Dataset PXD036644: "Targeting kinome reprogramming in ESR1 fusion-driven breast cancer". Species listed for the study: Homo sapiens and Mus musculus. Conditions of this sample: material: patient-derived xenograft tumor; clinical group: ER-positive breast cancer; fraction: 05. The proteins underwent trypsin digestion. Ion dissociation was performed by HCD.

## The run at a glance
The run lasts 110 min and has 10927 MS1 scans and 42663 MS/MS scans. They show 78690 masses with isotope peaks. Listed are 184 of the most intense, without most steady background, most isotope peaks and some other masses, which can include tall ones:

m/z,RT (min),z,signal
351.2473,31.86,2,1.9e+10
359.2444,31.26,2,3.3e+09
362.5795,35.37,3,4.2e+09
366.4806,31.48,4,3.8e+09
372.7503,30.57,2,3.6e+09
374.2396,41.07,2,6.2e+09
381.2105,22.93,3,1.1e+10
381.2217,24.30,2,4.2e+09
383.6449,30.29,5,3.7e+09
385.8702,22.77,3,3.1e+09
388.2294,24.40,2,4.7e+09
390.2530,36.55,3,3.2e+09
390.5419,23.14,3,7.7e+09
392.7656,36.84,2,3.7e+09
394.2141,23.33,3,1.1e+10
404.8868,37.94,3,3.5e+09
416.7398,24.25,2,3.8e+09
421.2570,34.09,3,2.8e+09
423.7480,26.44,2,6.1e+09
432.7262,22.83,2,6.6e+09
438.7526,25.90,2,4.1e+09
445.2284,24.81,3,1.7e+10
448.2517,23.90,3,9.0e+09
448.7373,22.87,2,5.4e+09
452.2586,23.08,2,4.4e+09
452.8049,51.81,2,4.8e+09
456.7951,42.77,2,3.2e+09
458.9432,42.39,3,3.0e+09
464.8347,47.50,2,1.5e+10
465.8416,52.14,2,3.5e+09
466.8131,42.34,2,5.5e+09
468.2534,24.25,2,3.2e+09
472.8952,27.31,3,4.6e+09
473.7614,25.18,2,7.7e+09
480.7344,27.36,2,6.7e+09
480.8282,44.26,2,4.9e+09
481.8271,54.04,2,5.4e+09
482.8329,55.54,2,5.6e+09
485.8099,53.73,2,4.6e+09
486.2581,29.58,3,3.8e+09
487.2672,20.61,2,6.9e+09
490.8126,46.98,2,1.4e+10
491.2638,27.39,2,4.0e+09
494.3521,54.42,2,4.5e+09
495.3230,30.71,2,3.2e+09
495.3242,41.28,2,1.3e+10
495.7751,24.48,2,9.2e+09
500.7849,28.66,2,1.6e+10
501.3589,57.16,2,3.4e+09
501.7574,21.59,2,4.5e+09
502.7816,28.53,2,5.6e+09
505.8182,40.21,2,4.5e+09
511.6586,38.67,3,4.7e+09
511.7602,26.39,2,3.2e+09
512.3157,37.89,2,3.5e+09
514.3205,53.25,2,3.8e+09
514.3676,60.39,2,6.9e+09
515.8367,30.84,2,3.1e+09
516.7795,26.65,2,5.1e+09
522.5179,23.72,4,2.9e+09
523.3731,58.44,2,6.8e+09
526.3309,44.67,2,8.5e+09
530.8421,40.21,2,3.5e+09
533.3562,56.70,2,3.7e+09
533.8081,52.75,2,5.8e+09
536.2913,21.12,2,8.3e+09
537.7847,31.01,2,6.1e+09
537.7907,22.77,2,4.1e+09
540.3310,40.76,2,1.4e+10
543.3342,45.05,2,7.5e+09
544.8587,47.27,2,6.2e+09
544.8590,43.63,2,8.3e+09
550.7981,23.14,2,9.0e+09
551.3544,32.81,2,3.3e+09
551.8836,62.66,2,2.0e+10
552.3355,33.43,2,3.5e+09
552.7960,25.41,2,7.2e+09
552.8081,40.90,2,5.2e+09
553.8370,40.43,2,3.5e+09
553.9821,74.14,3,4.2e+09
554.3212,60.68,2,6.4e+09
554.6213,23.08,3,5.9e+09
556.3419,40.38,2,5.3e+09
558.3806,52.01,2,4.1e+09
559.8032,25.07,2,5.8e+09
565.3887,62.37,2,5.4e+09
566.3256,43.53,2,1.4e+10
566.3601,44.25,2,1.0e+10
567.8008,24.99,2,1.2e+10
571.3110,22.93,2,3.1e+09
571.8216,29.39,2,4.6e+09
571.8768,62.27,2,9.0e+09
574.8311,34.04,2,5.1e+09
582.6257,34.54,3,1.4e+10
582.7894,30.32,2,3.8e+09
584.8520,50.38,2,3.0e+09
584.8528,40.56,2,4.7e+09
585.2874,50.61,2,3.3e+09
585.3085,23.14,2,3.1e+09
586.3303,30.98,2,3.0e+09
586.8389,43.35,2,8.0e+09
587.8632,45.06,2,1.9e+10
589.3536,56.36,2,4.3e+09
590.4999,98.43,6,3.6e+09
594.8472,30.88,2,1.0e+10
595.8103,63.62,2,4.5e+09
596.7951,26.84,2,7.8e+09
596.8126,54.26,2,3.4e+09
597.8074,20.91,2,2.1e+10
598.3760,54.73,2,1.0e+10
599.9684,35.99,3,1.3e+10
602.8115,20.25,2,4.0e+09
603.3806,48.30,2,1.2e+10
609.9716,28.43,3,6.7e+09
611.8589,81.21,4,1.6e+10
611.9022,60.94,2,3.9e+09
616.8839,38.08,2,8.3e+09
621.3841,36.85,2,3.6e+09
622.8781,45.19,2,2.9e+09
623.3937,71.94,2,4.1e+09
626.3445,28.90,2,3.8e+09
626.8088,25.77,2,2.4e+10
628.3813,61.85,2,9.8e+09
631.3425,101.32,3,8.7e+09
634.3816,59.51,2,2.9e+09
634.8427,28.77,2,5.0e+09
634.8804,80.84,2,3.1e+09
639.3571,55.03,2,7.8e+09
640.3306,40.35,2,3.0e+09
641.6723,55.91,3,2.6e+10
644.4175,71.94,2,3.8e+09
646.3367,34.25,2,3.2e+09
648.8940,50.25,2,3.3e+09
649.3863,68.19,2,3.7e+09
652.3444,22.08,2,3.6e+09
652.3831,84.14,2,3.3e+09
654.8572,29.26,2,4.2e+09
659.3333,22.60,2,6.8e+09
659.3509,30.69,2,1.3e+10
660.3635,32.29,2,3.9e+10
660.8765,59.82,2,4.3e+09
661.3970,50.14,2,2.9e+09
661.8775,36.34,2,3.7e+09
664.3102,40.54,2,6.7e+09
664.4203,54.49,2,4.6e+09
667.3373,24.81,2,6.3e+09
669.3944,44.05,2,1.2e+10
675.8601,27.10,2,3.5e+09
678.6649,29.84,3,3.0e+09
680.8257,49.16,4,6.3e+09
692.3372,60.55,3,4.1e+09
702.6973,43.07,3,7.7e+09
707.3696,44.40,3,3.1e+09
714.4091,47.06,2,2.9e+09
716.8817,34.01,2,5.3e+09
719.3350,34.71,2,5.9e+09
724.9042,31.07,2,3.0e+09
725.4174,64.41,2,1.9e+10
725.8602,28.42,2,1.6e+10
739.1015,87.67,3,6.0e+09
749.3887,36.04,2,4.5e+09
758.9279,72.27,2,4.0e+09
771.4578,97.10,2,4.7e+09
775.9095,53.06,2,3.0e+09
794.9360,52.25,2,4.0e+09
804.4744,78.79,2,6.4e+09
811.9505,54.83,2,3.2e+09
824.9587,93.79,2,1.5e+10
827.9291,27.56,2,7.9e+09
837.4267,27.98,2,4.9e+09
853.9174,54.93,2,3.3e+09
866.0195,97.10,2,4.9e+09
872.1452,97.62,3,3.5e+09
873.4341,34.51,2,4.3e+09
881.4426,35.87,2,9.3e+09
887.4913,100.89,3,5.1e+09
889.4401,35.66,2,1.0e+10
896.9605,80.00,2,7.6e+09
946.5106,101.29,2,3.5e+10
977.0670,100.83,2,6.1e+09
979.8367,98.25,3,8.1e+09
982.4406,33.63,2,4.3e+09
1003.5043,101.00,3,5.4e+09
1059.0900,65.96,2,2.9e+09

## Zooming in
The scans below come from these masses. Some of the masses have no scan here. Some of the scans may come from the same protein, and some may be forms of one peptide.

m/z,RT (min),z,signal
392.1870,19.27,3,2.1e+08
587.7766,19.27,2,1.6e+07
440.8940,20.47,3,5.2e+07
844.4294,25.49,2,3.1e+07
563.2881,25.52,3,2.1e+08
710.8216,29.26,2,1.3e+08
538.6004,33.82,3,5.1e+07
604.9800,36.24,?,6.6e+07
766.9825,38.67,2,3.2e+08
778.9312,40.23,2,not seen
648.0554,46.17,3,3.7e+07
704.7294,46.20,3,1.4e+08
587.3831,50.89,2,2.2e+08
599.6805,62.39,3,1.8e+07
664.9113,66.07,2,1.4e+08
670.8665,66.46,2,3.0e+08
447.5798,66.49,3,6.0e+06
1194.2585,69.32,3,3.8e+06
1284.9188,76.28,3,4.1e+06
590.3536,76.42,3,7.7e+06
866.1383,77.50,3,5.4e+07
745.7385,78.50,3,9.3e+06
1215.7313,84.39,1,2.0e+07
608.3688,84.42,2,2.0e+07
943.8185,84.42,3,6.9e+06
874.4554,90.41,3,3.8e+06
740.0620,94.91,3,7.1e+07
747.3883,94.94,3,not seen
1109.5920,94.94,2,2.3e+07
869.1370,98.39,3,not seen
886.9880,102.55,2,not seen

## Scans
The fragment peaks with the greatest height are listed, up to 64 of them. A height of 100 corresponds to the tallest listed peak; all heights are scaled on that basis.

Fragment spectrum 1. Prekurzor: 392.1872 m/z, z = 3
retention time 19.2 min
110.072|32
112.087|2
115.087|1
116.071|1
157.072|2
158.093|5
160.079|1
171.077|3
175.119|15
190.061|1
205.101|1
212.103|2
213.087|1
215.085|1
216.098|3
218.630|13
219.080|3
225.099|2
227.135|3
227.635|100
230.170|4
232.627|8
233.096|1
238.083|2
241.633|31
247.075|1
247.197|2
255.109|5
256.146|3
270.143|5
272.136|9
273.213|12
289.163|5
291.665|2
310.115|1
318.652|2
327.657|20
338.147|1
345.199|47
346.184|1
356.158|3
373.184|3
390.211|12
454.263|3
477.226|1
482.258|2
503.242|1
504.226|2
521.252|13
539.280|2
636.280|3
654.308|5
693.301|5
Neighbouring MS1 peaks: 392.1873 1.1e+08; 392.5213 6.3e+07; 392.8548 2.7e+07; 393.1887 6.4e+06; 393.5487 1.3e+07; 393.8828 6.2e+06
Explained peaks: y1+ = 175.119 | y2+ = 289.163 | y3+ = 390.211 | y4+ = 521.252 | y5+ = 636.280 | y6+ = 693.301 | b1+ = 345.199 | b2+ = 482.258 | b2++ = 241.633 | b3+ = 539.280 | b3++ = 270.143 | b4+ = 654.308 | b4++ = 327.657 | y1-NH3+ = 158.093 | y2-NH3+ = 272.136 | y3-NH3+ = 373.184 | y4-H2O+ = 503.242 | y4-NH3+ = 504.226 | y6-H2O++ = 338.147 | b2-H2O++ = 232.627 | b4-H2O++ = 318.652 | a2+ = 454.263 | int MT-CO = 205.101 | int MT-H2O = 215.085 | int TN = 216.098 | int DM-CO = 219.080 | int MT = 233.096 | int DM = 247.075 | int HGD = 310.115 | imm(H) = 110.072 | imm(R-NH3) = 112.087 | tag ion = 230.170
Sequence: [+229.1629]-DHGDMTNR
Match confidence: confident
From: Pre-mRNA-processing-splicing factor 8 (PRPF8, Q6P2Q9)

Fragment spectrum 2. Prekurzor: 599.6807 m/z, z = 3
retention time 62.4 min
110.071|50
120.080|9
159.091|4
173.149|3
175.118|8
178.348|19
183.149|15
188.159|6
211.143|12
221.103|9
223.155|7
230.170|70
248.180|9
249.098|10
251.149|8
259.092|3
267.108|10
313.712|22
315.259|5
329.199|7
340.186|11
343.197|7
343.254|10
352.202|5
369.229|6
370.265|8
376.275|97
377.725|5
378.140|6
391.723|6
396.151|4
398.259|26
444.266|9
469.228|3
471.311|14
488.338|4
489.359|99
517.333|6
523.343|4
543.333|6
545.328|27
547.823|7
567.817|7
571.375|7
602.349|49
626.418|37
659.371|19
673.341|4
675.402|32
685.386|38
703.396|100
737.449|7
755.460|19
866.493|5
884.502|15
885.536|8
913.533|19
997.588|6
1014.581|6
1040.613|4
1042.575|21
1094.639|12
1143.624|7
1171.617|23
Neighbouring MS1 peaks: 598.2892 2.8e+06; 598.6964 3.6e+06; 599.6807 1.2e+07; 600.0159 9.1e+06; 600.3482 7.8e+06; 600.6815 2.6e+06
Explained peaks: y1+ = 376.275 | y2+ = 489.359 | y3+ = 626.418 | y3++ = 313.712 | y4+ = 755.460 | y5+ = 884.502 | y6+ = 997.588 | y7+ = 1094.639 | y7++ = 547.823 | b2+ = 398.259 | b3+ = 545.328 | b4+ = 602.349 | b5+ = 703.396 | b7+ = 913.533 | b8+ = 1042.575 | b9+ = 1171.617 | y4-H2O+ = 737.449 | y4-H2O++ = 369.229 | y5-H2O+ = 866.493 | b5-H2O+ = 685.386 | a2+ = 370.265 | a3+ = 517.333 | a5+ = 675.402 | a7+ = 885.536 | a8+ = 1014.581 | a9+ = 1143.624 | int PL-CO = 183.149 | int PL = 211.143 | int HL-CO = 223.155 | int EH-H2O = 249.098 | int HL = 251.149 | int EE = 259.092 | int EH = 267.108 | int PLE = 340.186 | int EEH-H2O = 378.140 | int EEH = 396.151 | int PLEE = 469.228 | imm(H) = 110.071 | imm(F) = 120.080 | tag ion = 230.170
Sequence: [+229.1629]-PAFGTPLEEHLK[+229.1629]
Match confidence: confident
From: Rho GTPase-activating protein 17 (ARHGAP17, Q68EM7)

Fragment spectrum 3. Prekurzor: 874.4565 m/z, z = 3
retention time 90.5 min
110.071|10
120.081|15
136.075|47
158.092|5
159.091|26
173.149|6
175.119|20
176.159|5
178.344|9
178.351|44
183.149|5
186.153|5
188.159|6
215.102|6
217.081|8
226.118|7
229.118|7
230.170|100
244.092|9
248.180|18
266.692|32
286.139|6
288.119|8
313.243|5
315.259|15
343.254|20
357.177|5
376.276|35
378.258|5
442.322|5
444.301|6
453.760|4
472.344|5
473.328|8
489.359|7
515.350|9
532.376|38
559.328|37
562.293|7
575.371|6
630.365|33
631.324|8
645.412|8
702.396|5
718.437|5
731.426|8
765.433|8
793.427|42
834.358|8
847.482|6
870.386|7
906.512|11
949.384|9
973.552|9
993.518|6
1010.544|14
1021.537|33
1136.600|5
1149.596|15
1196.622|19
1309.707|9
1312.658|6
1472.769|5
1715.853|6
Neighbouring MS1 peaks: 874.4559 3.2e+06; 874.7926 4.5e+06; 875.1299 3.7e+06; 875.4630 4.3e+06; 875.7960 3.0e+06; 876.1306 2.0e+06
Explained peaks: y1+ = 175.119 | y2+ = 532.376 | y2++ = 266.692 | y4+ = 718.437 | y5+ = 847.482 | y6+ = 1010.544 | y7+ = 1196.622 | y8+ = 1309.707 | y9+ = 1472.769 | y11+ = 1715.853 | b1+ = 343.254 | b2+ = 444.301 | b3+ = 559.328 | b4+ = 630.365 | b5+ = 793.427 | b6+ = 906.512 | b7+ = 1021.537 | b8+ = 1149.596 | b9+ = 1312.658 | y1-NH3+ = 158.092 | y2-NH3+ = 515.350 | y6-NH3+ = 993.518 | a1+ = 315.259 | a5+ = 765.433 | int TD = 217.081 | int LD = 229.118 | int DQ = 244.092 | int TDA = 288.119 | int LDQ = 357.177 | imm(Y) = 136.075 | imm(W) = 159.091 | tag ion = 230.170
Sequence: [+229.1629]-ITDAYLDQYLWYEADK[+229.1629]R
Match confidence: confident
From: Pre-mRNA-processing-splicing factor 8 (PRPF8, Q6P2Q9)

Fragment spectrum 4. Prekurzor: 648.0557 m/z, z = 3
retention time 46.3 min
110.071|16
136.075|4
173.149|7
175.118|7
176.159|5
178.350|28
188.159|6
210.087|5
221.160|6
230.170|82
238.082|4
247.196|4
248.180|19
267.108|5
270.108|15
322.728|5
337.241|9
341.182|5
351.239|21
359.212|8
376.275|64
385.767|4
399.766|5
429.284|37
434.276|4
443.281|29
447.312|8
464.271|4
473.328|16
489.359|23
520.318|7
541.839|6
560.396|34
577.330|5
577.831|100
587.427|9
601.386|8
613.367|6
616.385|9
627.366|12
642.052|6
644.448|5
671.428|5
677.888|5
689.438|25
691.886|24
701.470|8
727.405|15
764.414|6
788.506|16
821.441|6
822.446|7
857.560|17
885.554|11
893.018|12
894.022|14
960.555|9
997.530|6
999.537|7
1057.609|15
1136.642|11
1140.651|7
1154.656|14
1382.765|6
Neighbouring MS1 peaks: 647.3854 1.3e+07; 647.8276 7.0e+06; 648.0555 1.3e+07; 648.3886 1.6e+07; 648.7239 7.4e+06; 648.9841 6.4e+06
Explained peaks: y1+ = 376.275 | y2+ = 489.359 | y3+ = 560.396 | y4+ = 689.438 | y5+ = 788.506 | y7+ = 960.555 | y8+ = 1057.609 | b1+ = 587.427 | b2+ = 644.448 | b2++ = 322.728 | b3+ = 701.470 | b3++ = 351.239 | b4++ = 399.766 | b5+ = 885.554 | b5++ = 443.281 | b7++ = 520.318 | b8+ = 1154.656 | b8++ = 577.831 | b9++ = 627.366 | b10+ = 1382.765 | b10++ = 691.886 | b11++ = 727.405 | y4-H2O+ = 671.428 | b5-H2O++ = 434.276 | b8-H2O+ = 1136.642 | a5+ = 857.560 | prec-H2O+++ = 642.052 | int PGD = 270.108 | tag ion = 230.170
Sequence: [+229.1629]-K[+229.1629]GGPSPGDVEAIK[+229.1629]
Match confidence: confident
From: U2 small nuclear ribonucleoprotein A' (SNRPA1, P09661)

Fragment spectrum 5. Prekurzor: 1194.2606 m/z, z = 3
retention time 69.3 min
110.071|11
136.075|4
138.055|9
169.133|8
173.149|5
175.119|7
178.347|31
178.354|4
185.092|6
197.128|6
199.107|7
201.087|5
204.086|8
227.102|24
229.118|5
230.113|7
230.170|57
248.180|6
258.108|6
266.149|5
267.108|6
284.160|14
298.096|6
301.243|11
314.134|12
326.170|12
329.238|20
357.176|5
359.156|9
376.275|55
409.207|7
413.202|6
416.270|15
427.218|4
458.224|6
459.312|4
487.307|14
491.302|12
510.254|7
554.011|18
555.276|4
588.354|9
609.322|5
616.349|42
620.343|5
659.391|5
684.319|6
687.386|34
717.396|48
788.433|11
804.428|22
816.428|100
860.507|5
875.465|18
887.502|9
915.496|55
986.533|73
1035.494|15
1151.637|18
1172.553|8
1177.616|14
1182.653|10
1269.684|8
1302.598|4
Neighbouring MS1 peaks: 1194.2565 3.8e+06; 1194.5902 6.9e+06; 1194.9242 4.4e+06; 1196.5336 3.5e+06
Explained peaks: y1+ = 376.275 | y2+ = 491.302 | y3+ = 620.343 | y4+ = 717.396 | y5+ = 804.428 | y6+ = 875.465 | y7+ = 1035.494 | y8+ = 1172.553 | b1+ = 329.238 | b2+ = 416.270 | b3+ = 487.307 | b4+ = 616.349 | b5+ = 687.386 | b6+ = 816.428 | b7+ = 915.496 | b8+ = 986.533 | b10+ = 1182.653 | b11+ = 1269.684 | a1+ = 301.243 | a3+ = 459.312 | a4+ = 588.354 | a5+ = 659.391 | a6+ = 788.433 | a7+ = 887.502 | int PV-CO = 169.133 | int SP = 185.092 | int PV = 197.128 | int PE-CO = 199.107 | int AE = 201.087 | int PE = 227.102 | int EV = 229.118 | int TQ = 230.113 | int QE = 258.108 | int PVS-H2O = 266.149 | int EH = 267.108 | int PVS = 284.160 | int HC[+57.0215] = 298.096 | int SPE = 314.134 | int PEV = 326.170 | int QEV = 357.176 | int TQE = 359.156 | int VSPE = 413.202 | int PEVT = 427.218 | int EVTQ = 458.224 | int PVSPE = 510.254 | int PEVTQ = 555.276 | int PVSPEV = 609.322 | int PEVTQE = 684.319 | imm(H) = 110.071 | tag ion = 230.170
Sequence: [+229.1629]-VSAEAEVAPVSPEVTQEVVEEHC[+57.0215]ASPEDK[+229.1629]
Match confidence: confident
From: Microtubule-associated protein 1B (MAP1B, P46821)

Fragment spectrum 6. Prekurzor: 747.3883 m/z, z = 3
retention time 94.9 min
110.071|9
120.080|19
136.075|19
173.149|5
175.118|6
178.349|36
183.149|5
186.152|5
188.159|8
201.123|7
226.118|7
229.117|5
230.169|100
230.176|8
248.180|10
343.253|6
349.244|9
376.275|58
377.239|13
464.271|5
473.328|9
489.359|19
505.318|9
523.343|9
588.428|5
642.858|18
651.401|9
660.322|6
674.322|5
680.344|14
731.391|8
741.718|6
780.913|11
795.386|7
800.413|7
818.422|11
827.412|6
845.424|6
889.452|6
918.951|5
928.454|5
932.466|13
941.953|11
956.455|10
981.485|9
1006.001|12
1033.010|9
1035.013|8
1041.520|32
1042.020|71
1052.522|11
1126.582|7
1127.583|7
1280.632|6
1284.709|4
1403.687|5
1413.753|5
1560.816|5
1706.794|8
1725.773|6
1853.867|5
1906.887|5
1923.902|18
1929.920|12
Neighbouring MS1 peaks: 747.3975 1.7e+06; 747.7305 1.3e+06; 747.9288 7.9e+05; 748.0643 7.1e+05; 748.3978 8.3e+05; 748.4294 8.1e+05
Explained peaks: y1+ = 376.275 | y2+ = 523.343 | y3+ = 651.401 | y8+ = 1284.709 | y8++ = 642.858 | y9+ = 1413.753 | y10+ = 1560.816 | y10++ = 780.913 | y13++ = 932.466 | b1+ = 377.239 | b2+ = 464.271 | b4+ = 680.344 | b5+ = 827.412 | b6+ = 956.455 | a1+ = 349.244 | a6+ = 928.454 | prec-NH3+++ = 741.718 | imm(F) = 120.080 | tag ion = 230.169
Sequence: [+229.1629]-FSSEFELQQLEQFK[+229.1629] with a sodium ion in place of a proton (+21.982 Da); the site is not settled
Match confidence: probable
From: Aminopeptidase N (Anpep, P97449, Mus musculus)

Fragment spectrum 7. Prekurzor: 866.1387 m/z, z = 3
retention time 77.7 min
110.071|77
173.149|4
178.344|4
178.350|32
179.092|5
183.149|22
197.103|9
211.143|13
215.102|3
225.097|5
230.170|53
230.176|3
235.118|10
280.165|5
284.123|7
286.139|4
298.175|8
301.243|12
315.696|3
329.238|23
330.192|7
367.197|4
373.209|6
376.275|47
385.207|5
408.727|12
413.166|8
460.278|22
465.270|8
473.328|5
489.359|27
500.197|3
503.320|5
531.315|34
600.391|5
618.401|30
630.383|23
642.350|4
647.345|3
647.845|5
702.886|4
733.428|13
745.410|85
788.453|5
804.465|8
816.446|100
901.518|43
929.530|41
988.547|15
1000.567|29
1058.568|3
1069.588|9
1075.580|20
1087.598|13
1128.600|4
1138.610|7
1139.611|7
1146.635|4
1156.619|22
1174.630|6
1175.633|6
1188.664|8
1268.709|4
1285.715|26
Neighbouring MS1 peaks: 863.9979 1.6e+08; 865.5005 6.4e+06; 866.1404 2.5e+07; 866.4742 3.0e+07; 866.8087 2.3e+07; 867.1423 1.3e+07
Explained peaks: y1+ = 376.275 | y2+ = 489.359 | y3+ = 618.401 | y4+ = 733.428 | y5+ = 804.465 | y6+ = 901.518 | y7+ = 988.547 | y8+ = 1075.580 | y9+ = 1188.664 | y10+ = 1285.715 | b1+ = 329.238 | b2+ = 460.278 | b3+ = 531.315 | b4+ = 630.383 | b5+ = 745.410 | b6+ = 816.446 | b7+ = 929.530 | b8+ = 1000.567 | b9+ = 1087.598 | b10+ = 1174.630 | y3-H2O+ = 600.391 | y11-H2O++ = 702.886 | b9-H2O+ = 1069.588 | b10-H2O+ = 1156.619 | b11-H2O++ = 647.345 | a1+ = 301.243 | a3+ = 503.320 | a6+ = 788.453 | a10+ = 1146.635 | int PL-CO = 183.149 | int SH-CO = 197.103 | int PL = 211.143 | int VD = 215.102 | int SH = 225.097 | int HP = 235.118 | int PLS-H2O = 280.165 | int PAD = 284.123 | int AVD = 286.139 | int PLS = 298.175 | int PLSS = 385.207 | int PADE = 413.166 | imm(H) = 110.071 | tag ion = 230.170 | b10+ isotope = 1175.633
Sequence: [+229.1629]-VMAVDALASSHPLSSPADEIK[+229.1629]
Match confidence: confident
From: Aminopeptidase N (Anpep, P97449, Mus musculus)

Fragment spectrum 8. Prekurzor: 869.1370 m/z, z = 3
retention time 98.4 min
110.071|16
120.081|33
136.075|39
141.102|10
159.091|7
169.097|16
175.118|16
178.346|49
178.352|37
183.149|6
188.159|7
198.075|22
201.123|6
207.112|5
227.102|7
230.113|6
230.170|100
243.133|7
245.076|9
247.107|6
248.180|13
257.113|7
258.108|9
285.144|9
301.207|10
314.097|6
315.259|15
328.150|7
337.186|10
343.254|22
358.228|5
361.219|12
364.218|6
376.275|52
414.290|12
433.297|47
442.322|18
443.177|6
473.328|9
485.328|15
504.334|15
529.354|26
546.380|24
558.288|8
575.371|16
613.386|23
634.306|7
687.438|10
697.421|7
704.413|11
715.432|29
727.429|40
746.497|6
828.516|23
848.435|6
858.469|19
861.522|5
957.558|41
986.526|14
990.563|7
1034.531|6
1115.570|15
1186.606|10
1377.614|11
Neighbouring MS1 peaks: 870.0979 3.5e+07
Explained peaks: y1+ = 376.275 | y2+ = 433.297 | y3+ = 546.380 | y5+ = 746.497 | y6+ = 861.522 | y7+ = 990.563 | b1+ = 301.207 | b2+ = 414.290 | b3+ = 485.328 | b4+ = 613.386 | b5+ = 727.429 | b6+ = 858.469 | b7+ = 986.526 | b8+ = 1115.570 | b9+ = 1186.606 | y3-NH3+ = 529.354 | tag ion = 230.170
Sequence: [+229.1629]-ALAQNMQEASTQLEDSLLGK[+229.1629]
Match confidence: confident
From: Rho GTPase-activating protein 17 (ARHGAP17, Q68EM7)

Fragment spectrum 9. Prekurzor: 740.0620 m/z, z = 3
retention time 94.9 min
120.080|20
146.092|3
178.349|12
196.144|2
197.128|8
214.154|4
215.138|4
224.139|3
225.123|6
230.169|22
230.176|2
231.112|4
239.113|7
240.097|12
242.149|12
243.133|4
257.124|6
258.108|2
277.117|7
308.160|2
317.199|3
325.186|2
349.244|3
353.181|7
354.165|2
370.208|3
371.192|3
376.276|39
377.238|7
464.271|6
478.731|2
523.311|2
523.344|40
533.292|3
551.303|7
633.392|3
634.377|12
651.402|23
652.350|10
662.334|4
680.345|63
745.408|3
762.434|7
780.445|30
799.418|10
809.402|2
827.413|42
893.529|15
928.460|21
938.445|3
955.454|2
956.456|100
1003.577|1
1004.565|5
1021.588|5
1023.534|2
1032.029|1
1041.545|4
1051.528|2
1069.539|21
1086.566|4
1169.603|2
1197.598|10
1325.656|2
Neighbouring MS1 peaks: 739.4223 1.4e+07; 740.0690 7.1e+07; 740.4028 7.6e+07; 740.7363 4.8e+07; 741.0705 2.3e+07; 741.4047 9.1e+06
Compared with scan 6, this peptide measures about 21.98 Da lighter. Shared peaks include that scan's b1+, b2+, b4+, b5+, b6+, y1+, y2+ and y3+.
Explained peaks: y1+ = 376.276 | y2+ = 523.344 | y3+ = 651.402 | y4+ = 780.445 | y5+ = 893.529 | y6+ = 1021.588 | b1+ = 377.238 | b2+ = 464.271 | b3+ = 551.303 | b4+ = 680.345 | b5+ = 827.413 | b6+ = 956.456 | b7+ = 1069.539 | b8+ = 1197.598 | b9+ = 1325.656 | y3-H2O+ = 633.392 | y3-NH3+ = 634.377 | y4-H2O+ = 762.434 | y6-H2O+ = 1003.577 | y6-NH3+ = 1004.565 | b3-H2O+ = 533.292 | b4-H2O+ = 662.334 | b5-H2O+ = 809.402 | b6-H2O+ = 938.445 | b7-H2O+ = 1051.528 | a1+ = 349.244 | a3+ = 523.311 | a4+ = 652.350 | a5+ = 799.418 | a6+ = 928.460 | a7+ = 1041.545 | a8+ = 1169.603 | int LQ-CO = 214.154 | int EL-CO = 215.138 | int EL-H2O = 225.123 | int EQ-H2O = 240.097 | int LQ = 242.149 | int EL = 243.133 | int QQ = 257.124 | int EQ = 258.108 | int EF = 277.117 | int ELQ-H2O = 353.181 | int LQQ = 370.208 | int ELQ = 371.192 | imm(F) = 120.080 | tag ion = 230.169
Sequence: [+229.1629]-FSSEFELQQLEQFK[+229.1629]
Match confidence: confident
From: Aminopeptidase N (Anpep, P97449, Mus musculus)

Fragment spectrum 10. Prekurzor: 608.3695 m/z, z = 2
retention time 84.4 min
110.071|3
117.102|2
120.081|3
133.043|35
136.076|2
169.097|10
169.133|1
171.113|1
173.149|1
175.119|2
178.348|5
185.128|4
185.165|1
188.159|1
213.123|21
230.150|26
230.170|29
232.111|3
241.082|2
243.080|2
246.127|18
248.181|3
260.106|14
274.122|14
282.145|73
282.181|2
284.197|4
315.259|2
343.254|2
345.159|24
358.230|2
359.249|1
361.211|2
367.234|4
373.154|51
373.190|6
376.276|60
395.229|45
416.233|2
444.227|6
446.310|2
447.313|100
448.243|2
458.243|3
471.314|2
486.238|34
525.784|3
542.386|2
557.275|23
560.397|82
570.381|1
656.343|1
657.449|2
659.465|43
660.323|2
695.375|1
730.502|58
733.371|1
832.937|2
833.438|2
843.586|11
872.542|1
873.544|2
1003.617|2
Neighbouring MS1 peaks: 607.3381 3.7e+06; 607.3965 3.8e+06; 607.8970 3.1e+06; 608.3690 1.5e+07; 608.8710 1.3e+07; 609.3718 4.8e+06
Explained peaks: y1+ = 376.276 | y2+ = 447.313 | y3+ = 560.397 | y4+ = 659.465 | y5+ = 730.502 | y6+ = 843.586 | y7+ = 1003.617 | b2+ = 213.123 | b3+ = 373.154 | b4+ = 486.238 | b5+ = 557.275 | b6+ = 656.343 | y1-NH3+ = 359.249 | y3-H2O+ = 542.386 | a2+ = 185.128 | a3+ = 345.159 | a4+ = 458.243 | int AV = 171.113 | int VC[+57.0215]-CO = 232.111 | int C[+57.0215]I-CO = 246.127 | int VC[+57.0215] = 260.106 | int C[+57.0215]I = 274.122 | int IAV = 284.197 | int VC[+57.0215]I = 373.190 | int VC[+57.0215]IA = 444.227 | imm(C(cam)) = 133.043 | tag ion = 230.170
Sequence: [+42.0106]-AVC[+57.0215]IAVIAK[+229.1629]
Match confidence: confident
From: Trafficking protein particle complex subunit 2-like protein (TRAPPC2L, Q9UL33)

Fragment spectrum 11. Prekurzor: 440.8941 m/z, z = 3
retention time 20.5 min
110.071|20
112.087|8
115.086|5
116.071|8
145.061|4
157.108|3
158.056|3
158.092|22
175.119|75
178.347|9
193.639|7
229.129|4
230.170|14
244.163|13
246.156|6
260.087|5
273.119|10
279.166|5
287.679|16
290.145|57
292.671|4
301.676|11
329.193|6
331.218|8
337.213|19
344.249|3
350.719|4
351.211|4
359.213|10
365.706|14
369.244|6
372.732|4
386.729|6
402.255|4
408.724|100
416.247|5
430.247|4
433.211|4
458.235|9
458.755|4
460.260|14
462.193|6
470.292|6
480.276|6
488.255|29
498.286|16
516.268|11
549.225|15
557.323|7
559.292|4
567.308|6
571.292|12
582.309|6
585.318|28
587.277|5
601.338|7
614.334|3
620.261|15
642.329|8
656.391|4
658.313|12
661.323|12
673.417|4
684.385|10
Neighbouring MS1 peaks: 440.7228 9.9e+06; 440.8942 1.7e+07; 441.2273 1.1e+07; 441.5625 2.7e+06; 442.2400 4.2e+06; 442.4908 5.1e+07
Explained peaks: y1+ = 175.119 | y2+ = 290.145 | y4+ = 462.193 | y5+ = 549.225 | y6+ = 620.261 | b1++ = 193.639 | b3++ = 301.676 | b4++ = 351.211 | b5++ = 386.729 | b6++ = 430.247 | b7++ = 458.755 | b8++ = 516.268 | y1-H2O+ = 157.108 | y1-NH3+ = 158.092 | y2-NH3+ = 273.119 | b2-NH3+ = 498.286 | b3-NH3+ = 585.318 | b3-H2O++ = 292.671 | b4-NH3+ = 684.385 | int SGD = 260.087 | imm(R-NH3) = 112.087 | tag ion = 230.170
Sequence: [+229.1629]-RESVASGDDR
Match confidence: confident
From: Microtubule-associated protein 1B (MAP1B, P46821)

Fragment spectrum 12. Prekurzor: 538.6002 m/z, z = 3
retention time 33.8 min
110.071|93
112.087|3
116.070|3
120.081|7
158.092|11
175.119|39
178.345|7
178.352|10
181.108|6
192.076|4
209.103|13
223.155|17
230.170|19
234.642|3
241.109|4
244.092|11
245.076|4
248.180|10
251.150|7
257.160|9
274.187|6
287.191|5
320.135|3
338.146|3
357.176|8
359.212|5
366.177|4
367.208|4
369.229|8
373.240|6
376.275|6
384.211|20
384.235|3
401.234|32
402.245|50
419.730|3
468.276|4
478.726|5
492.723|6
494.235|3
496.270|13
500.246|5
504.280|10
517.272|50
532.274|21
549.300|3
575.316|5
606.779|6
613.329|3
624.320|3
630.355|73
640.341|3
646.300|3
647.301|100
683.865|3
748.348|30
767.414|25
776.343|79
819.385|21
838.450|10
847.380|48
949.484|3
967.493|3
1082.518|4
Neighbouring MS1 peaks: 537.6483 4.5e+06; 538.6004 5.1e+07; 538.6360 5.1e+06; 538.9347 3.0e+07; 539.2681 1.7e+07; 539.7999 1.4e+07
Explained peaks: y1+ = 175.119 | y2+ = 274.187 | y3+ = 402.245 | y4+ = 517.272 | y5+ = 630.355 | y6+ = 767.414 | y6++ = 384.211 | y7+ = 838.450 | y7++ = 419.730 | y8+ = 967.493 | y9+ = 1082.518 | b1+ = 287.191 | b2+ = 401.234 | b3+ = 532.274 | b4+ = 647.301 | b5+ = 776.343 | b6+ = 847.380 | b7++ = 492.723 | b9++ = 606.779 | y1-NH3+ = 158.092 | y2-NH3+ = 257.160 | y3-H2O+ = 384.235 | y4-NH3+ = 500.246 | y5-NH3+ = 613.329 | y8-H2O+ = 949.484 | a2+ = 373.240 | a3+ = 504.280 | a5+ = 748.348 | a6+ = 819.385 | int AH-CO = 181.108 | int AH = 209.103 | int HI-CO = 223.155 | int DQ = 244.092 | int DE = 245.076 | int HI = 251.150 | int EAH-H2O = 320.135 | int EAH = 338.146 | int IDQ = 357.176 | int HID = 366.177 | int HIDQ = 494.235 | imm(H) = 110.071 | imm(R-NH3) = 112.087 | tag ion = 230.170
Sequence: [+229.1629]-GNMDEAHIDQVR
Match confidence: confident
From: Lysine-rich nucleolar protein 1 (KNOP1, Q1ED39)

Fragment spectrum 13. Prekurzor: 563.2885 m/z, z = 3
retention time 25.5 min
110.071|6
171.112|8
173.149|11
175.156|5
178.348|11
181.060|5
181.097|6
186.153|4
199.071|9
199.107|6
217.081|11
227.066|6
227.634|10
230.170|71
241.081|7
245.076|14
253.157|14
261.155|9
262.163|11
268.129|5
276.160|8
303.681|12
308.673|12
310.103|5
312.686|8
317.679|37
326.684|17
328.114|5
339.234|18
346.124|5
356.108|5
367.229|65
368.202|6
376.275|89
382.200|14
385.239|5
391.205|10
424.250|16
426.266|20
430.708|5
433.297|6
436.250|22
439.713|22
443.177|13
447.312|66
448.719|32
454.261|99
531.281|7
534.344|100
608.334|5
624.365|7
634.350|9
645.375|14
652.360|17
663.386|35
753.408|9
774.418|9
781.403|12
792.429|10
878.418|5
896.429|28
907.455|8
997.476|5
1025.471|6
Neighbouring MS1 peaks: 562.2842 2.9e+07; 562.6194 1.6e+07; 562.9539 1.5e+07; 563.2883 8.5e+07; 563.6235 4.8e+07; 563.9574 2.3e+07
Explained peaks: y1+ = 376.275 | y2+ = 447.312 | y3+ = 534.344 | y4+ = 663.386 | y5+ = 792.429 | y6+ = 907.455 | b1+ = 367.229 | b2+ = 454.261 | b2++ = 227.634 | b3++ = 276.160 | b4+ = 652.360 | b4++ = 326.684 | b5+ = 781.403 | b5++ = 391.205 | b6+ = 896.429 | b6++ = 448.719 | b7+ = 1025.471 | y4-H2O+ = 645.375 | y5-H2O+ = 774.418 | b2-H2O+ = 436.250 | b4-H2O+ = 634.350 | b4-H2O++ = 317.679 | b5-H2O++ = 382.200 | b6-H2O+ = 878.418 | b6-H2O++ = 439.713 | a1+ = 339.234 | a2+ = 426.266 | a4+ = 624.365 | a5+ = 753.408 | a7+ = 997.476 | int PT-CO = 171.112 | int PT-H2O = 181.097 | int ES-H2O = 199.071 | int PT = 199.107 | int ES = 217.081 | int ED-H2O = 227.066 | int ED = 245.076 | int TED-H2O = 328.114 | int TED = 346.124 | int PTED = 443.177 | imm(H) = 110.071 | tag ion = 230.170
Sequence: [+229.1629]-HSPTEDEESAK[+229.1629]
Match confidence: confident
From: Microtubule-associated protein 1B (MAP1B, P46821)

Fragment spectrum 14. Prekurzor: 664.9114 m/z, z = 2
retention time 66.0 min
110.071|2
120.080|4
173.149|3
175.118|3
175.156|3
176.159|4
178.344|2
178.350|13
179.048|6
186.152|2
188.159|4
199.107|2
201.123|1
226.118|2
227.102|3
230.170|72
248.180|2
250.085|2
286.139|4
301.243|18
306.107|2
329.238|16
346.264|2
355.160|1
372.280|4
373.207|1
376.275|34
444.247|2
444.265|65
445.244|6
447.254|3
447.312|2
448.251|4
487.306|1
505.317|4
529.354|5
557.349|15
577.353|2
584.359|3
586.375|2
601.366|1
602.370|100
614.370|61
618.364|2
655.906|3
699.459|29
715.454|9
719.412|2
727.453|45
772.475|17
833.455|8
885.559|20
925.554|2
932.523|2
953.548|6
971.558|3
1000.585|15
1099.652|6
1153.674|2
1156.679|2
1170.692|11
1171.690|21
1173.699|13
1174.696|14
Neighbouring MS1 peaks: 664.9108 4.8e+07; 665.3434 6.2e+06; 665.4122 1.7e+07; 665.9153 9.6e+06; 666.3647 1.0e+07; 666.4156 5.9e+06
Explained peaks: y1+ = 376.275 | y2+ = 505.317 | y3+ = 602.370 | y4+ = 715.454 | y5+ = 772.475 | y6+ = 885.559 | y7+ = 1000.585 | b1+ = 329.238 | b2+ = 444.265 | b3+ = 557.349 | b4+ = 614.370 | b5+ = 727.453 | b7+ = 953.548 | y2-H2O+ = 487.306 | y3-H2O+ = 584.359 | a1+ = 301.243 | a3+ = 529.354 | a4+ = 586.375 | a5+ = 699.459 | a7+ = 925.554 | prec-H2O++ = 655.906 | int PE-CO = 199.107 | int PE = 227.102 | int DLG = 286.139 | tag ion = 230.170
Sequence: [+229.1629]-VDLGLPEK[+229.1629]
Match confidence: confident
From: Lysine-rich nucleolar protein 1 (KNOP1, Q1ED39)

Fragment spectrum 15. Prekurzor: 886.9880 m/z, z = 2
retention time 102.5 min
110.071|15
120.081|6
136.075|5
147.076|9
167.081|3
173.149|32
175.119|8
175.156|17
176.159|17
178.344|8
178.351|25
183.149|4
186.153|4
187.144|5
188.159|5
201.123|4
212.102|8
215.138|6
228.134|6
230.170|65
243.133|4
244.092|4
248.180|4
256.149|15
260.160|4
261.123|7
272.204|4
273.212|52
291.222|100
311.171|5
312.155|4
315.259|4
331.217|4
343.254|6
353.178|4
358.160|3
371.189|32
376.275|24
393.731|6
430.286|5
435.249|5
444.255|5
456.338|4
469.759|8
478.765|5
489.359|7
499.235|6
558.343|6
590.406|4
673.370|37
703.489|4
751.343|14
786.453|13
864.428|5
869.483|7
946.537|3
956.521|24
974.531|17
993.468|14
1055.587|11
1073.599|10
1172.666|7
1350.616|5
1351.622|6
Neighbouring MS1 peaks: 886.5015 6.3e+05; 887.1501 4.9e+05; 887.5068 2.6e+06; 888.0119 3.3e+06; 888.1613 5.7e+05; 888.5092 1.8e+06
Explained peaks: no assignments
Sequence: unassigned

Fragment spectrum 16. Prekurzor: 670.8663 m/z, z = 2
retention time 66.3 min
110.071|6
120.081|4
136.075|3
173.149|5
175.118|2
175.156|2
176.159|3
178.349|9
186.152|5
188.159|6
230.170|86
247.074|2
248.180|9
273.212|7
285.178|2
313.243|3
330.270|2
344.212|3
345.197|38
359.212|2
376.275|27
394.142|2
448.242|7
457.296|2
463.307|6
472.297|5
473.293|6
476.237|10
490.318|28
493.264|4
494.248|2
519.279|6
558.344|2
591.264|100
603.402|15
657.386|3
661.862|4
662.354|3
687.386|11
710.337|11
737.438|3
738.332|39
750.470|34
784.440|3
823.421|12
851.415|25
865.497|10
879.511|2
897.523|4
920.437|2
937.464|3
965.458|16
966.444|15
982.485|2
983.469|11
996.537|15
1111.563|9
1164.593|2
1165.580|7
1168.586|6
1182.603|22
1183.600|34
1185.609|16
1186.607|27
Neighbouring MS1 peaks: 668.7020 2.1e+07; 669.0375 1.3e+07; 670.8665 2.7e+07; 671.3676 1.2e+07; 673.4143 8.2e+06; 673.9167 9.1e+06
Explained peaks: y1+ = 376.275 | y2+ = 490.318 | y3+ = 603.402 | y4+ = 750.470 | y5+ = 865.497 | y6+ = 996.537 | b1+ = 345.197 | b2+ = 476.237 | b3+ = 591.264 | b4+ = 738.332 | b5+ = 851.415 | b6+ = 965.458 | y2-NH3+ = 473.293 | a2+ = 448.242 | a4+ = 710.337 | a5+ = 823.421 | a6+ = 937.464 | prec-H2O++ = 661.862 | prec-NH3++ = 662.354 | int MD = 247.074 | int MDF = 394.142 | imm(F) = 120.081 | tag ion = 230.170
Sequence: [+229.1629]-DMDFLNK[+229.1629]
Match confidence: confident
From: Phosphatidylinositol 5-phosphate 4-kinase type-2 gamma (PIP4K2C, Q8TBX8)

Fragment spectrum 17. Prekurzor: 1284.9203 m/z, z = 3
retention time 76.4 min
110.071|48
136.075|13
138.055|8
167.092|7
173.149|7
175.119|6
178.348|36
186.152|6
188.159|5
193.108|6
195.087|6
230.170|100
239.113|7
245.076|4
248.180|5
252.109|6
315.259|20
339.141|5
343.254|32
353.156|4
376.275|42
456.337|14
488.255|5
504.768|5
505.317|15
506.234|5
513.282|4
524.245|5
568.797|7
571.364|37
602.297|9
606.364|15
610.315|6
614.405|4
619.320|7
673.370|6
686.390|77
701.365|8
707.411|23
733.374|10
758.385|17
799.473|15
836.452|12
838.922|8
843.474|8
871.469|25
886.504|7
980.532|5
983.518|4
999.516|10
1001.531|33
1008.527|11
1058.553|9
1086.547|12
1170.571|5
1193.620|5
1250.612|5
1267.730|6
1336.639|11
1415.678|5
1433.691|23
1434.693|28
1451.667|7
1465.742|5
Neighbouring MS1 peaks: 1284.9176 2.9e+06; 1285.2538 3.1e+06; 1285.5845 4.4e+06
Explained peaks: y1+ = 376.275 | y2+ = 505.317 | y3+ = 606.364 | y4+ = 707.411 | y5+ = 836.452 | y6+ = 999.516 | y7+ = 1086.547 | y10+ = 1433.691 | b1+ = 343.254 | b2+ = 456.337 | b3+ = 571.364 | b4+ = 686.390 | b5+ = 799.473 | b6+ = 886.504 | b7+ = 1001.531 | b8+ = 1058.553 | b10+ = 1336.639 | b11+ = 1451.667 | y10-H2O+ = 1415.678 | b7-H2O+ = 983.518 | a1+ = 315.259 | int GH-CO = 167.092 | int GH = 195.087 | int HT = 239.113 | int ED = 245.076 | int GGH = 252.109 | int GGHT = 353.156 | imm(H) = 110.071 | imm(Y) = 136.075 | tag ion = 230.170 | y10+ isotope = 1434.693
Sequence: [+229.1629]-LLDDISN[+0.9840]GYDDSEDGGHTLGDPSYSYETTEK[+229.1629]
Match confidence: confident
From: Microtubule-associated protein 1B (MAP1B, P46821)

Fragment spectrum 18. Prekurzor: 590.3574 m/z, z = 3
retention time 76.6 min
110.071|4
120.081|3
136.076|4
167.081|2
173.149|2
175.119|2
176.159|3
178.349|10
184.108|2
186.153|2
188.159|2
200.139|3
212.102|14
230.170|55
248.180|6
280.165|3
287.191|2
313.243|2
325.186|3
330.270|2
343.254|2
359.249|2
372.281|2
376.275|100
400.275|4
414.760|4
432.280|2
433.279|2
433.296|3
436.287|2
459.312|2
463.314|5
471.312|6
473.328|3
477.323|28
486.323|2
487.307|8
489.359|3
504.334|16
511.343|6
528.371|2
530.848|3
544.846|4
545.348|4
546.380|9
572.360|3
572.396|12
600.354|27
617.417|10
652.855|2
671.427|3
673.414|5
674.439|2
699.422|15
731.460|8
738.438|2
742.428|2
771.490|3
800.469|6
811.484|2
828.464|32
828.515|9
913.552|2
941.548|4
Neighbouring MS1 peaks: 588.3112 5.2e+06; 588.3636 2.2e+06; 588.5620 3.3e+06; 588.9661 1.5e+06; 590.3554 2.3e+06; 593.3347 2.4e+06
Explained peaks: y1+ = 376.275 | y2+ = 504.334 | y3+ = 617.417 | y4+ = 731.460 | y5+ = 828.515 | y5++ = 414.760 | b1+ = 287.191 | b2+ = 400.275 | b3+ = 471.312 | b4+ = 600.354 | b5+ = 699.422 | b6+ = 828.464 | b7+ = 941.548 | y1-NH3+ = 359.249 | y2-H2O+ = 486.323 | y2-NH3+ = 487.307 | y5-NH3+ = 811.484 | a2+ = 372.281 | a4+ = 572.360 | a5+ = 671.427 | a6+ = 800.469 | a7+ = 913.552 | int PN-CO = 184.108 | int PN = 212.102 | int IPN = 325.186 | tag ion = 230.170
Sequence: [+229.1629]-GIAEVEIPNIQK[+229.1629]
Match confidence: confident
From: Rho GTPase-activating protein 17 (ARHGAP17, Q68EM7)

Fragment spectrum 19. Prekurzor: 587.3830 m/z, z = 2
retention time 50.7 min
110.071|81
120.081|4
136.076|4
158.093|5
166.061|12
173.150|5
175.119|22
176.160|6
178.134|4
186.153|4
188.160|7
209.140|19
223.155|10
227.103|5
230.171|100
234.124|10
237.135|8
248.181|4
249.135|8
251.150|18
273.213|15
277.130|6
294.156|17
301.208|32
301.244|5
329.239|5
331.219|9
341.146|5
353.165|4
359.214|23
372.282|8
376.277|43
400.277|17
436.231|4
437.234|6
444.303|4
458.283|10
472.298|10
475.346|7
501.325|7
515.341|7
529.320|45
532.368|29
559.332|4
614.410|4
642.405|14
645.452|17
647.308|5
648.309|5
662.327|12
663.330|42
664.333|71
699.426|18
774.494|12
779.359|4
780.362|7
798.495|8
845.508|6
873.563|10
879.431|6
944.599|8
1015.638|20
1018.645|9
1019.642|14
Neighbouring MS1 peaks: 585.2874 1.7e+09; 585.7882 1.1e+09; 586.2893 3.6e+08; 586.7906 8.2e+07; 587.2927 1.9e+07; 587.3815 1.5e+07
Explained peaks: y1+ = 376.277 | y2+ = 475.346 | y3+ = 532.368 | y4+ = 645.452 | y5+ = 774.494 | y6+ = 873.563 | b1+ = 301.208 | b2+ = 400.277 | b3+ = 529.320 | b4+ = 642.405 | b5+ = 699.426 | b6+ = 798.495 | y3-NH3+ = 515.341 | a1+ = 273.213 | a2+ = 372.282 | a3+ = 501.325 | a4+ = 614.410 | tag ion = 230.171
Sequence: [+229.1629]-AVELGVK[+229.1629]
Match confidence: possible
Close rivals: [+229.1629]-AVEIGVK[+229.1629] (possible)
From: Mannosyl-oligosaccharide 1,2-alpha-mannosidase IA (MAN1A1, P33908) (or a close relative)

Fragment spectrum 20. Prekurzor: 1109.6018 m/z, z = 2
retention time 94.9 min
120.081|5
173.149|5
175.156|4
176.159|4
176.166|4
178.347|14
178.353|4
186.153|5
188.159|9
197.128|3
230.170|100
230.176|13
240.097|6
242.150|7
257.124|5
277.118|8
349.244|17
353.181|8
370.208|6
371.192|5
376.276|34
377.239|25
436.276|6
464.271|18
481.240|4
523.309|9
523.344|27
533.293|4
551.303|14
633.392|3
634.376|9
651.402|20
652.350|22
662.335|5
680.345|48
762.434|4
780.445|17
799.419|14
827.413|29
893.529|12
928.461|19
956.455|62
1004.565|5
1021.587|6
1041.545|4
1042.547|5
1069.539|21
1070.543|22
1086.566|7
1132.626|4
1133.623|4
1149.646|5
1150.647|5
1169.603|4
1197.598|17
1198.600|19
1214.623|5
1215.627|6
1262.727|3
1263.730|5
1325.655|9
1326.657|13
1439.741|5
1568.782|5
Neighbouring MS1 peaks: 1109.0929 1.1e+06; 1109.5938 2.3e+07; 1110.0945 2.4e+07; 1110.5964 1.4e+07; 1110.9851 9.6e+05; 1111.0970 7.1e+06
Same neutral mass as scan 9, in a different charge state and at about the same time. Recurring here: that scan's b8+, b9+, y1+, y2+, y3+, y4+, y5+ and y6+.
Explained peaks: y1+ = 376.276 | y2+ = 523.344 | y3+ = 651.402 | y4+ = 780.445 | y5+ = 893.529 | y6+ = 1021.587 | y7+ = 1149.646 | y8+ = 1262.727 | b1+ = 377.239 | b2+ = 464.271 | b3+ = 551.303 | b4+ = 680.345 | b5+ = 827.413 | b6+ = 956.455 | b7+ = 1069.539 | b8+ = 1197.598 | b9+ = 1325.655 | y3-H2O+ = 633.392 | y3-NH3+ = 634.376 | y4-H2O+ = 762.434 | y6-NH3+ = 1004.565 | y7-NH3+ = 1132.626 | b3-H2O+ = 533.293 | b4-H2O+ = 662.335 | a1+ = 349.244 | a2+ = 436.276 | a3+ = 523.309 | a4+ = 652.350 | a5+ = 799.419 | a6+ = 928.461 | a7+ = 1041.545 | a8+ = 1169.603 | int LQ = 242.150 | int QQ = 257.124 | int EF = 277.118 | int ELQ-H2O = 353.181 | int LQQ = 370.208 | int ELQ = 371.192 | imm(F) = 120.081 | tag ion = 230.170 | a7+ isotope = 1042.547 | b7+ isotope = 1070.543 | y7-NH3+ isotope = 1133.623 | y7+ isotope = 1150.647 | b8+ isotope = 1198.600 | b9+ isotope = 1326.657
Sequence: [+229.1629]-FSSEFELQQLEQFK[+229.1629]
Match confidence: probable
From: Aminopeptidase N (Anpep, P97449, Mus musculus)

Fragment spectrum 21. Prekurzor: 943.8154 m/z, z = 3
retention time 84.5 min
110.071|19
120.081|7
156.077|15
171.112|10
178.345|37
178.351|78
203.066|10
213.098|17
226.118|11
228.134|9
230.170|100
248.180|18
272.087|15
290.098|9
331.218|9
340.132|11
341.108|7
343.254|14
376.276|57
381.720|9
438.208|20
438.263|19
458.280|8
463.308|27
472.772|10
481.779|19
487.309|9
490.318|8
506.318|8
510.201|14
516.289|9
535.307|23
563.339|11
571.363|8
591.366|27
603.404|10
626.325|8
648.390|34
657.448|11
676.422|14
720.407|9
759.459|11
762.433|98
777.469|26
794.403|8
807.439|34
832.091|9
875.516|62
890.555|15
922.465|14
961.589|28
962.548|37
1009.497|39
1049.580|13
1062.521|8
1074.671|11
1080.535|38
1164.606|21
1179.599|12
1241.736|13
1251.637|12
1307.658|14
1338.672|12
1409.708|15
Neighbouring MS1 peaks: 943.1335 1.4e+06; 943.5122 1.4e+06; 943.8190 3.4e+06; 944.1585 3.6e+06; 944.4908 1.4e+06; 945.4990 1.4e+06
Explained peaks: y1+ = 376.276 | y2+ = 463.308 | y3+ = 591.366 | y4+ = 720.407 | y5+ = 807.439 | y6+ = 922.465 | y7+ = 1009.497 | y8+ = 1080.535 | y9+ = 1179.599 | y11+ = 1307.658 | b1+ = 331.218 | b3+ = 535.307 | b4+ = 648.390 | b5+ = 762.433 | b6+ = 875.516 | b7+ = 962.548 | b8+ = 1049.580 | b9+ = 1164.606 | b10+ = 1251.637 | b11+ = 1338.672 | b12+ = 1409.708 | y8-H2O+ = 1062.521 | int GL = 171.112 | int SD = 203.066 | int LN = 228.134 | int SSD-H2O = 272.087 | int SSD = 290.098 | imm(F) = 120.081 | tag ion = 230.170
Sequence: [+229.1629]-TFGLNLSSDSSALGAVASDSEQSK[+229.1629]
Match confidence: probable
From: Ribosomal protein S6 kinase delta-1 (RPS6KC1, Q96S38)

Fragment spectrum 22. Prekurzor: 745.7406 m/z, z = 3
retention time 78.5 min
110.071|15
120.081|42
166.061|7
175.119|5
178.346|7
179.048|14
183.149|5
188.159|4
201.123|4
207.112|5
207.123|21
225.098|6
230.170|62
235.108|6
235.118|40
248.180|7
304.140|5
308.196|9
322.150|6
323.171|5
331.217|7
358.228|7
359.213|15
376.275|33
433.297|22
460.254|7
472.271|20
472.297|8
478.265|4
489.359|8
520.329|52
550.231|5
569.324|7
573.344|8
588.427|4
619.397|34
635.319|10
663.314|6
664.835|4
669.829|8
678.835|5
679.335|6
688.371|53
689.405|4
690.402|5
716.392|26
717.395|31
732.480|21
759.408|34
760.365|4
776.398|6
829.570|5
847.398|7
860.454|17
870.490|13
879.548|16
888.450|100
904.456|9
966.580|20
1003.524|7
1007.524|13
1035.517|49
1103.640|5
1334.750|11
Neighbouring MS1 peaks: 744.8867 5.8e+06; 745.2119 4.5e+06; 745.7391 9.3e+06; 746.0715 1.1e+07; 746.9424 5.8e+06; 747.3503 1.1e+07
Explained peaks: y1+ = 376.275 | y2+ = 433.297 | y3+ = 520.329 | y4+ = 619.397 | y5+ = 732.480 | y6+ = 879.548 | y7+ = 966.580 | y8+ = 1103.640 | b1+ = 359.213 | b2+ = 472.297 | b3+ = 573.344 | b4+ = 688.371 | b5+ = 759.408 | b6+ = 888.450 | b7+ = 1035.517 | b9++ = 635.319 | b10++ = 678.835 | y5-NH3++ = 358.228 | b10-H2O++ = 669.829 | a1+ = 331.217 | a6+ = 860.454 | a7+ = 1007.524 | int SF-CO = 207.112 | int PH-CO = 207.123 | int HS = 225.098 | int SF = 235.108 | int PH = 235.118 | int PHS-H2O = 304.140 | int PHS = 322.150 | imm(H) = 110.071 | imm(F) = 120.081 | tag ion = 230.170 | b10++ isotope = 679.335
Sequence: [+229.1629]-ELTDAEFPHSFLVSGK[+229.1629]
Match confidence: confident
From: FYVE, RhoGEF and PH domain-containing protein 2 (Fgd2, Q8BY35, Mus musculus)
Probable second peptide in the scan: [+229.1629]-C[+57.0215]C[+57.0215]ILQVLK[+229.1629] (2+, m/z 746.44): y2+ = 489.359 | b2+ = 550.231 | y3+ = 588.427 | b3+ = 663.314 | b4+ = 776.398 | y5+ = 829.570 | b5+ = 904.456 | b6+ = 1003.524

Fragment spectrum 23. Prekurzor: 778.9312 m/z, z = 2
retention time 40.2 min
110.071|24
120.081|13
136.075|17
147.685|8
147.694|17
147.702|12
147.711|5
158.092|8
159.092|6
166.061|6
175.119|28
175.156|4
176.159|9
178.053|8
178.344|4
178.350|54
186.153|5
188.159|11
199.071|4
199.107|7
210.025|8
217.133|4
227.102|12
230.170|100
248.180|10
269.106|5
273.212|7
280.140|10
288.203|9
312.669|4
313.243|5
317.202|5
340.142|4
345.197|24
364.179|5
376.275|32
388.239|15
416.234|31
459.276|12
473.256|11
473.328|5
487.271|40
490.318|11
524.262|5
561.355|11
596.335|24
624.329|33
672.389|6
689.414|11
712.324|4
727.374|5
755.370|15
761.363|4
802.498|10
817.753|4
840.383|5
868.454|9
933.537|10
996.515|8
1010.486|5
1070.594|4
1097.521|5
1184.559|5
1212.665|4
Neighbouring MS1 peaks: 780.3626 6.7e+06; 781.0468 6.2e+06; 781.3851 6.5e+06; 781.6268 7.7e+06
Explained peaks: y1+ = 376.275 | y2+ = 490.318 | y3+ = 561.355 | y4+ = 689.414 | y5+ = 802.498 | y6+ = 933.537 | y7+ = 1070.594 | y9+ = 1212.665 | b1+ = 345.197 | b2+ = 416.234 | b3+ = 487.271 | b4+ = 624.329 | b5+ = 755.370 | b6+ = 868.454 | b7+ = 996.515 | y4-NH3+ = 672.389 | a1+ = 317.202 | a2+ = 388.239 | a3+ = 459.276 | a4+ = 596.335 | a5+ = 727.374 | int AAH = 280.140 | int AHM = 340.142 | imm(H) = 110.071 | tag ion = 230.170
Sequence: [+229.1629]-DAAHMLQANK[+229.1629]
Match confidence: confident
From: Sperm-associated antigen 7 (SPAG7, O75391)

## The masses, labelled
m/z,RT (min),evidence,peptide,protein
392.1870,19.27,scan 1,[+229.1629]-DHGDMTNR,PRPF8
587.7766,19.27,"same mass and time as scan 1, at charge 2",[+229.1629]-DHGDMTNR,PRPF8
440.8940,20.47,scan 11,[+229.1629]-RESVASGDDR,MAP1B
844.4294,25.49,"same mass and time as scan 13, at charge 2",[+229.1629]-HSPTEDEESAK[+229.1629],MAP1B
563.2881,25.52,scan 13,[+229.1629]-HSPTEDEESAK[+229.1629],MAP1B
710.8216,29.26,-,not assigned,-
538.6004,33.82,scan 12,[+229.1629]-GNMDEAHIDQVR,KNOP1
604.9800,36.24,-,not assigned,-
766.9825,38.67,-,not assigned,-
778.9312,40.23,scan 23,[+229.1629]-DAAHMLQANK[+229.1629],SPAG7
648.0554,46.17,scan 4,[+229.1629]-K[+229.1629]GGPSPGDVEAIK[+229.1629],SNRPA1
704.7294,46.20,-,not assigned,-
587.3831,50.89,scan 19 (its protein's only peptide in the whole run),[+229.1629]-AVELGVK[+229.1629] (I or L uncertain),MAN1A1 (or a close relative) (rests on one peptide)
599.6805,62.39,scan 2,[+229.1629]-PAFGTPLEEHLK[+229.1629],ARHGAP17
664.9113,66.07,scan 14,[+229.1629]-VDLGLPEK[+229.1629],KNOP1
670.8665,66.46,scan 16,[+229.1629]-DMDFLNK[+229.1629],PIP4K2C
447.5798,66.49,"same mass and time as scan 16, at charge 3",[+229.1629]-DMDFLNK[+229.1629],PIP4K2C
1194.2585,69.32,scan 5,[+229.1629]-VSAEAEVAPVSPEVTQEVVEEHC[+57.0215]ASPEDK[+229.1629],MAP1B
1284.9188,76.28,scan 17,[+229.1629]-LLDDISN[+0.9840]GYDDSEDGGHTLGDPSYSYETTEK[+229.1629],MAP1B
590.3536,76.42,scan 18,[+229.1629]-GIAEVEIPNIQK[+229.1629],ARHGAP17
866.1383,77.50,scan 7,[+229.1629]-VMAVDALASSHPLSSPADEIK[+229.1629],Anpep
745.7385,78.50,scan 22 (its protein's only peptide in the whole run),[+229.1629]-ELTDAEFPHSFLVSGK[+229.1629],Fgd2 (rests on one peptide)
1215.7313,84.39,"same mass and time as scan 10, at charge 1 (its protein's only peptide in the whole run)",[+42.0106]-AVC[+57.0215]IAVIAK[+229.1629],TRAPPC2L (rests on one peptide)
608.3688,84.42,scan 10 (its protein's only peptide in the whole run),[+42.0106]-AVC[+57.0215]IAVIAK[+229.1629],TRAPPC2L (rests on one peptide)
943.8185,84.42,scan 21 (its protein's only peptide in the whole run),[+229.1629]-TFGLNLSSDSSALGAVASDSEQSK[+229.1629],RPS6KC1 (rests on one peptide)
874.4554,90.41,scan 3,[+229.1629]-ITDAYLDQYLWYEADK[+229.1629]R,PRPF8
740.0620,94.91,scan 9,[+229.1629]-FSSEFELQQLEQFK[+229.1629],Anpep
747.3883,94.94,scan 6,[+229.1629]-FSSEFELQQLEQFK[+229.1629] with a sodium ion in place of a proton (+21.982 Da); the site is not settled,Anpep
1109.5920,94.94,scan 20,[+229.1629]-FSSEFELQQLEQFK[+229.1629],Anpep
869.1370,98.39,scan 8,[+229.1629]-ALAQNMQEASTQLEDSLLGK[+229.1629],ARHGAP17
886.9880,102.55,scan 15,not assigned,-

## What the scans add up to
- Scans 1 and 3: 2 peptides of Pre-mRNA-processing-splicing factor 8 (PRPF8, Q6P2Q9). These scans cover residues 72-79 and 917-933 of its 2335 residues.
- Scans 2, 8 and 18: 3 peptides of Rho GTPase-activating protein 17 (ARHGAP17, Q68EM7). These scans cover residues 73-92, 125-136 and 248-259 of its 881 residues.
- Scans 5, 11, 13 and 17: 4 peptides of Microtubule-associated protein 1B (MAP1B, P46821). These scans cover residues 969-979, 990-999, 1288-1316 and 1983-2013 of its 2468 residues.
- Scans 6, 7, 9 and 20: 2 peptides of Aminopeptidase N (Anpep, P97449, Mus musculus). These scans cover residues 442-462 and 908-921 of its 966 residues.
- Scans 12 and 14: 2 peptides of Lysine-rich nucleolar protein 1 (KNOP1, Q1ED39). These scans cover residues 8-15 and 320-331 of its 458 residues.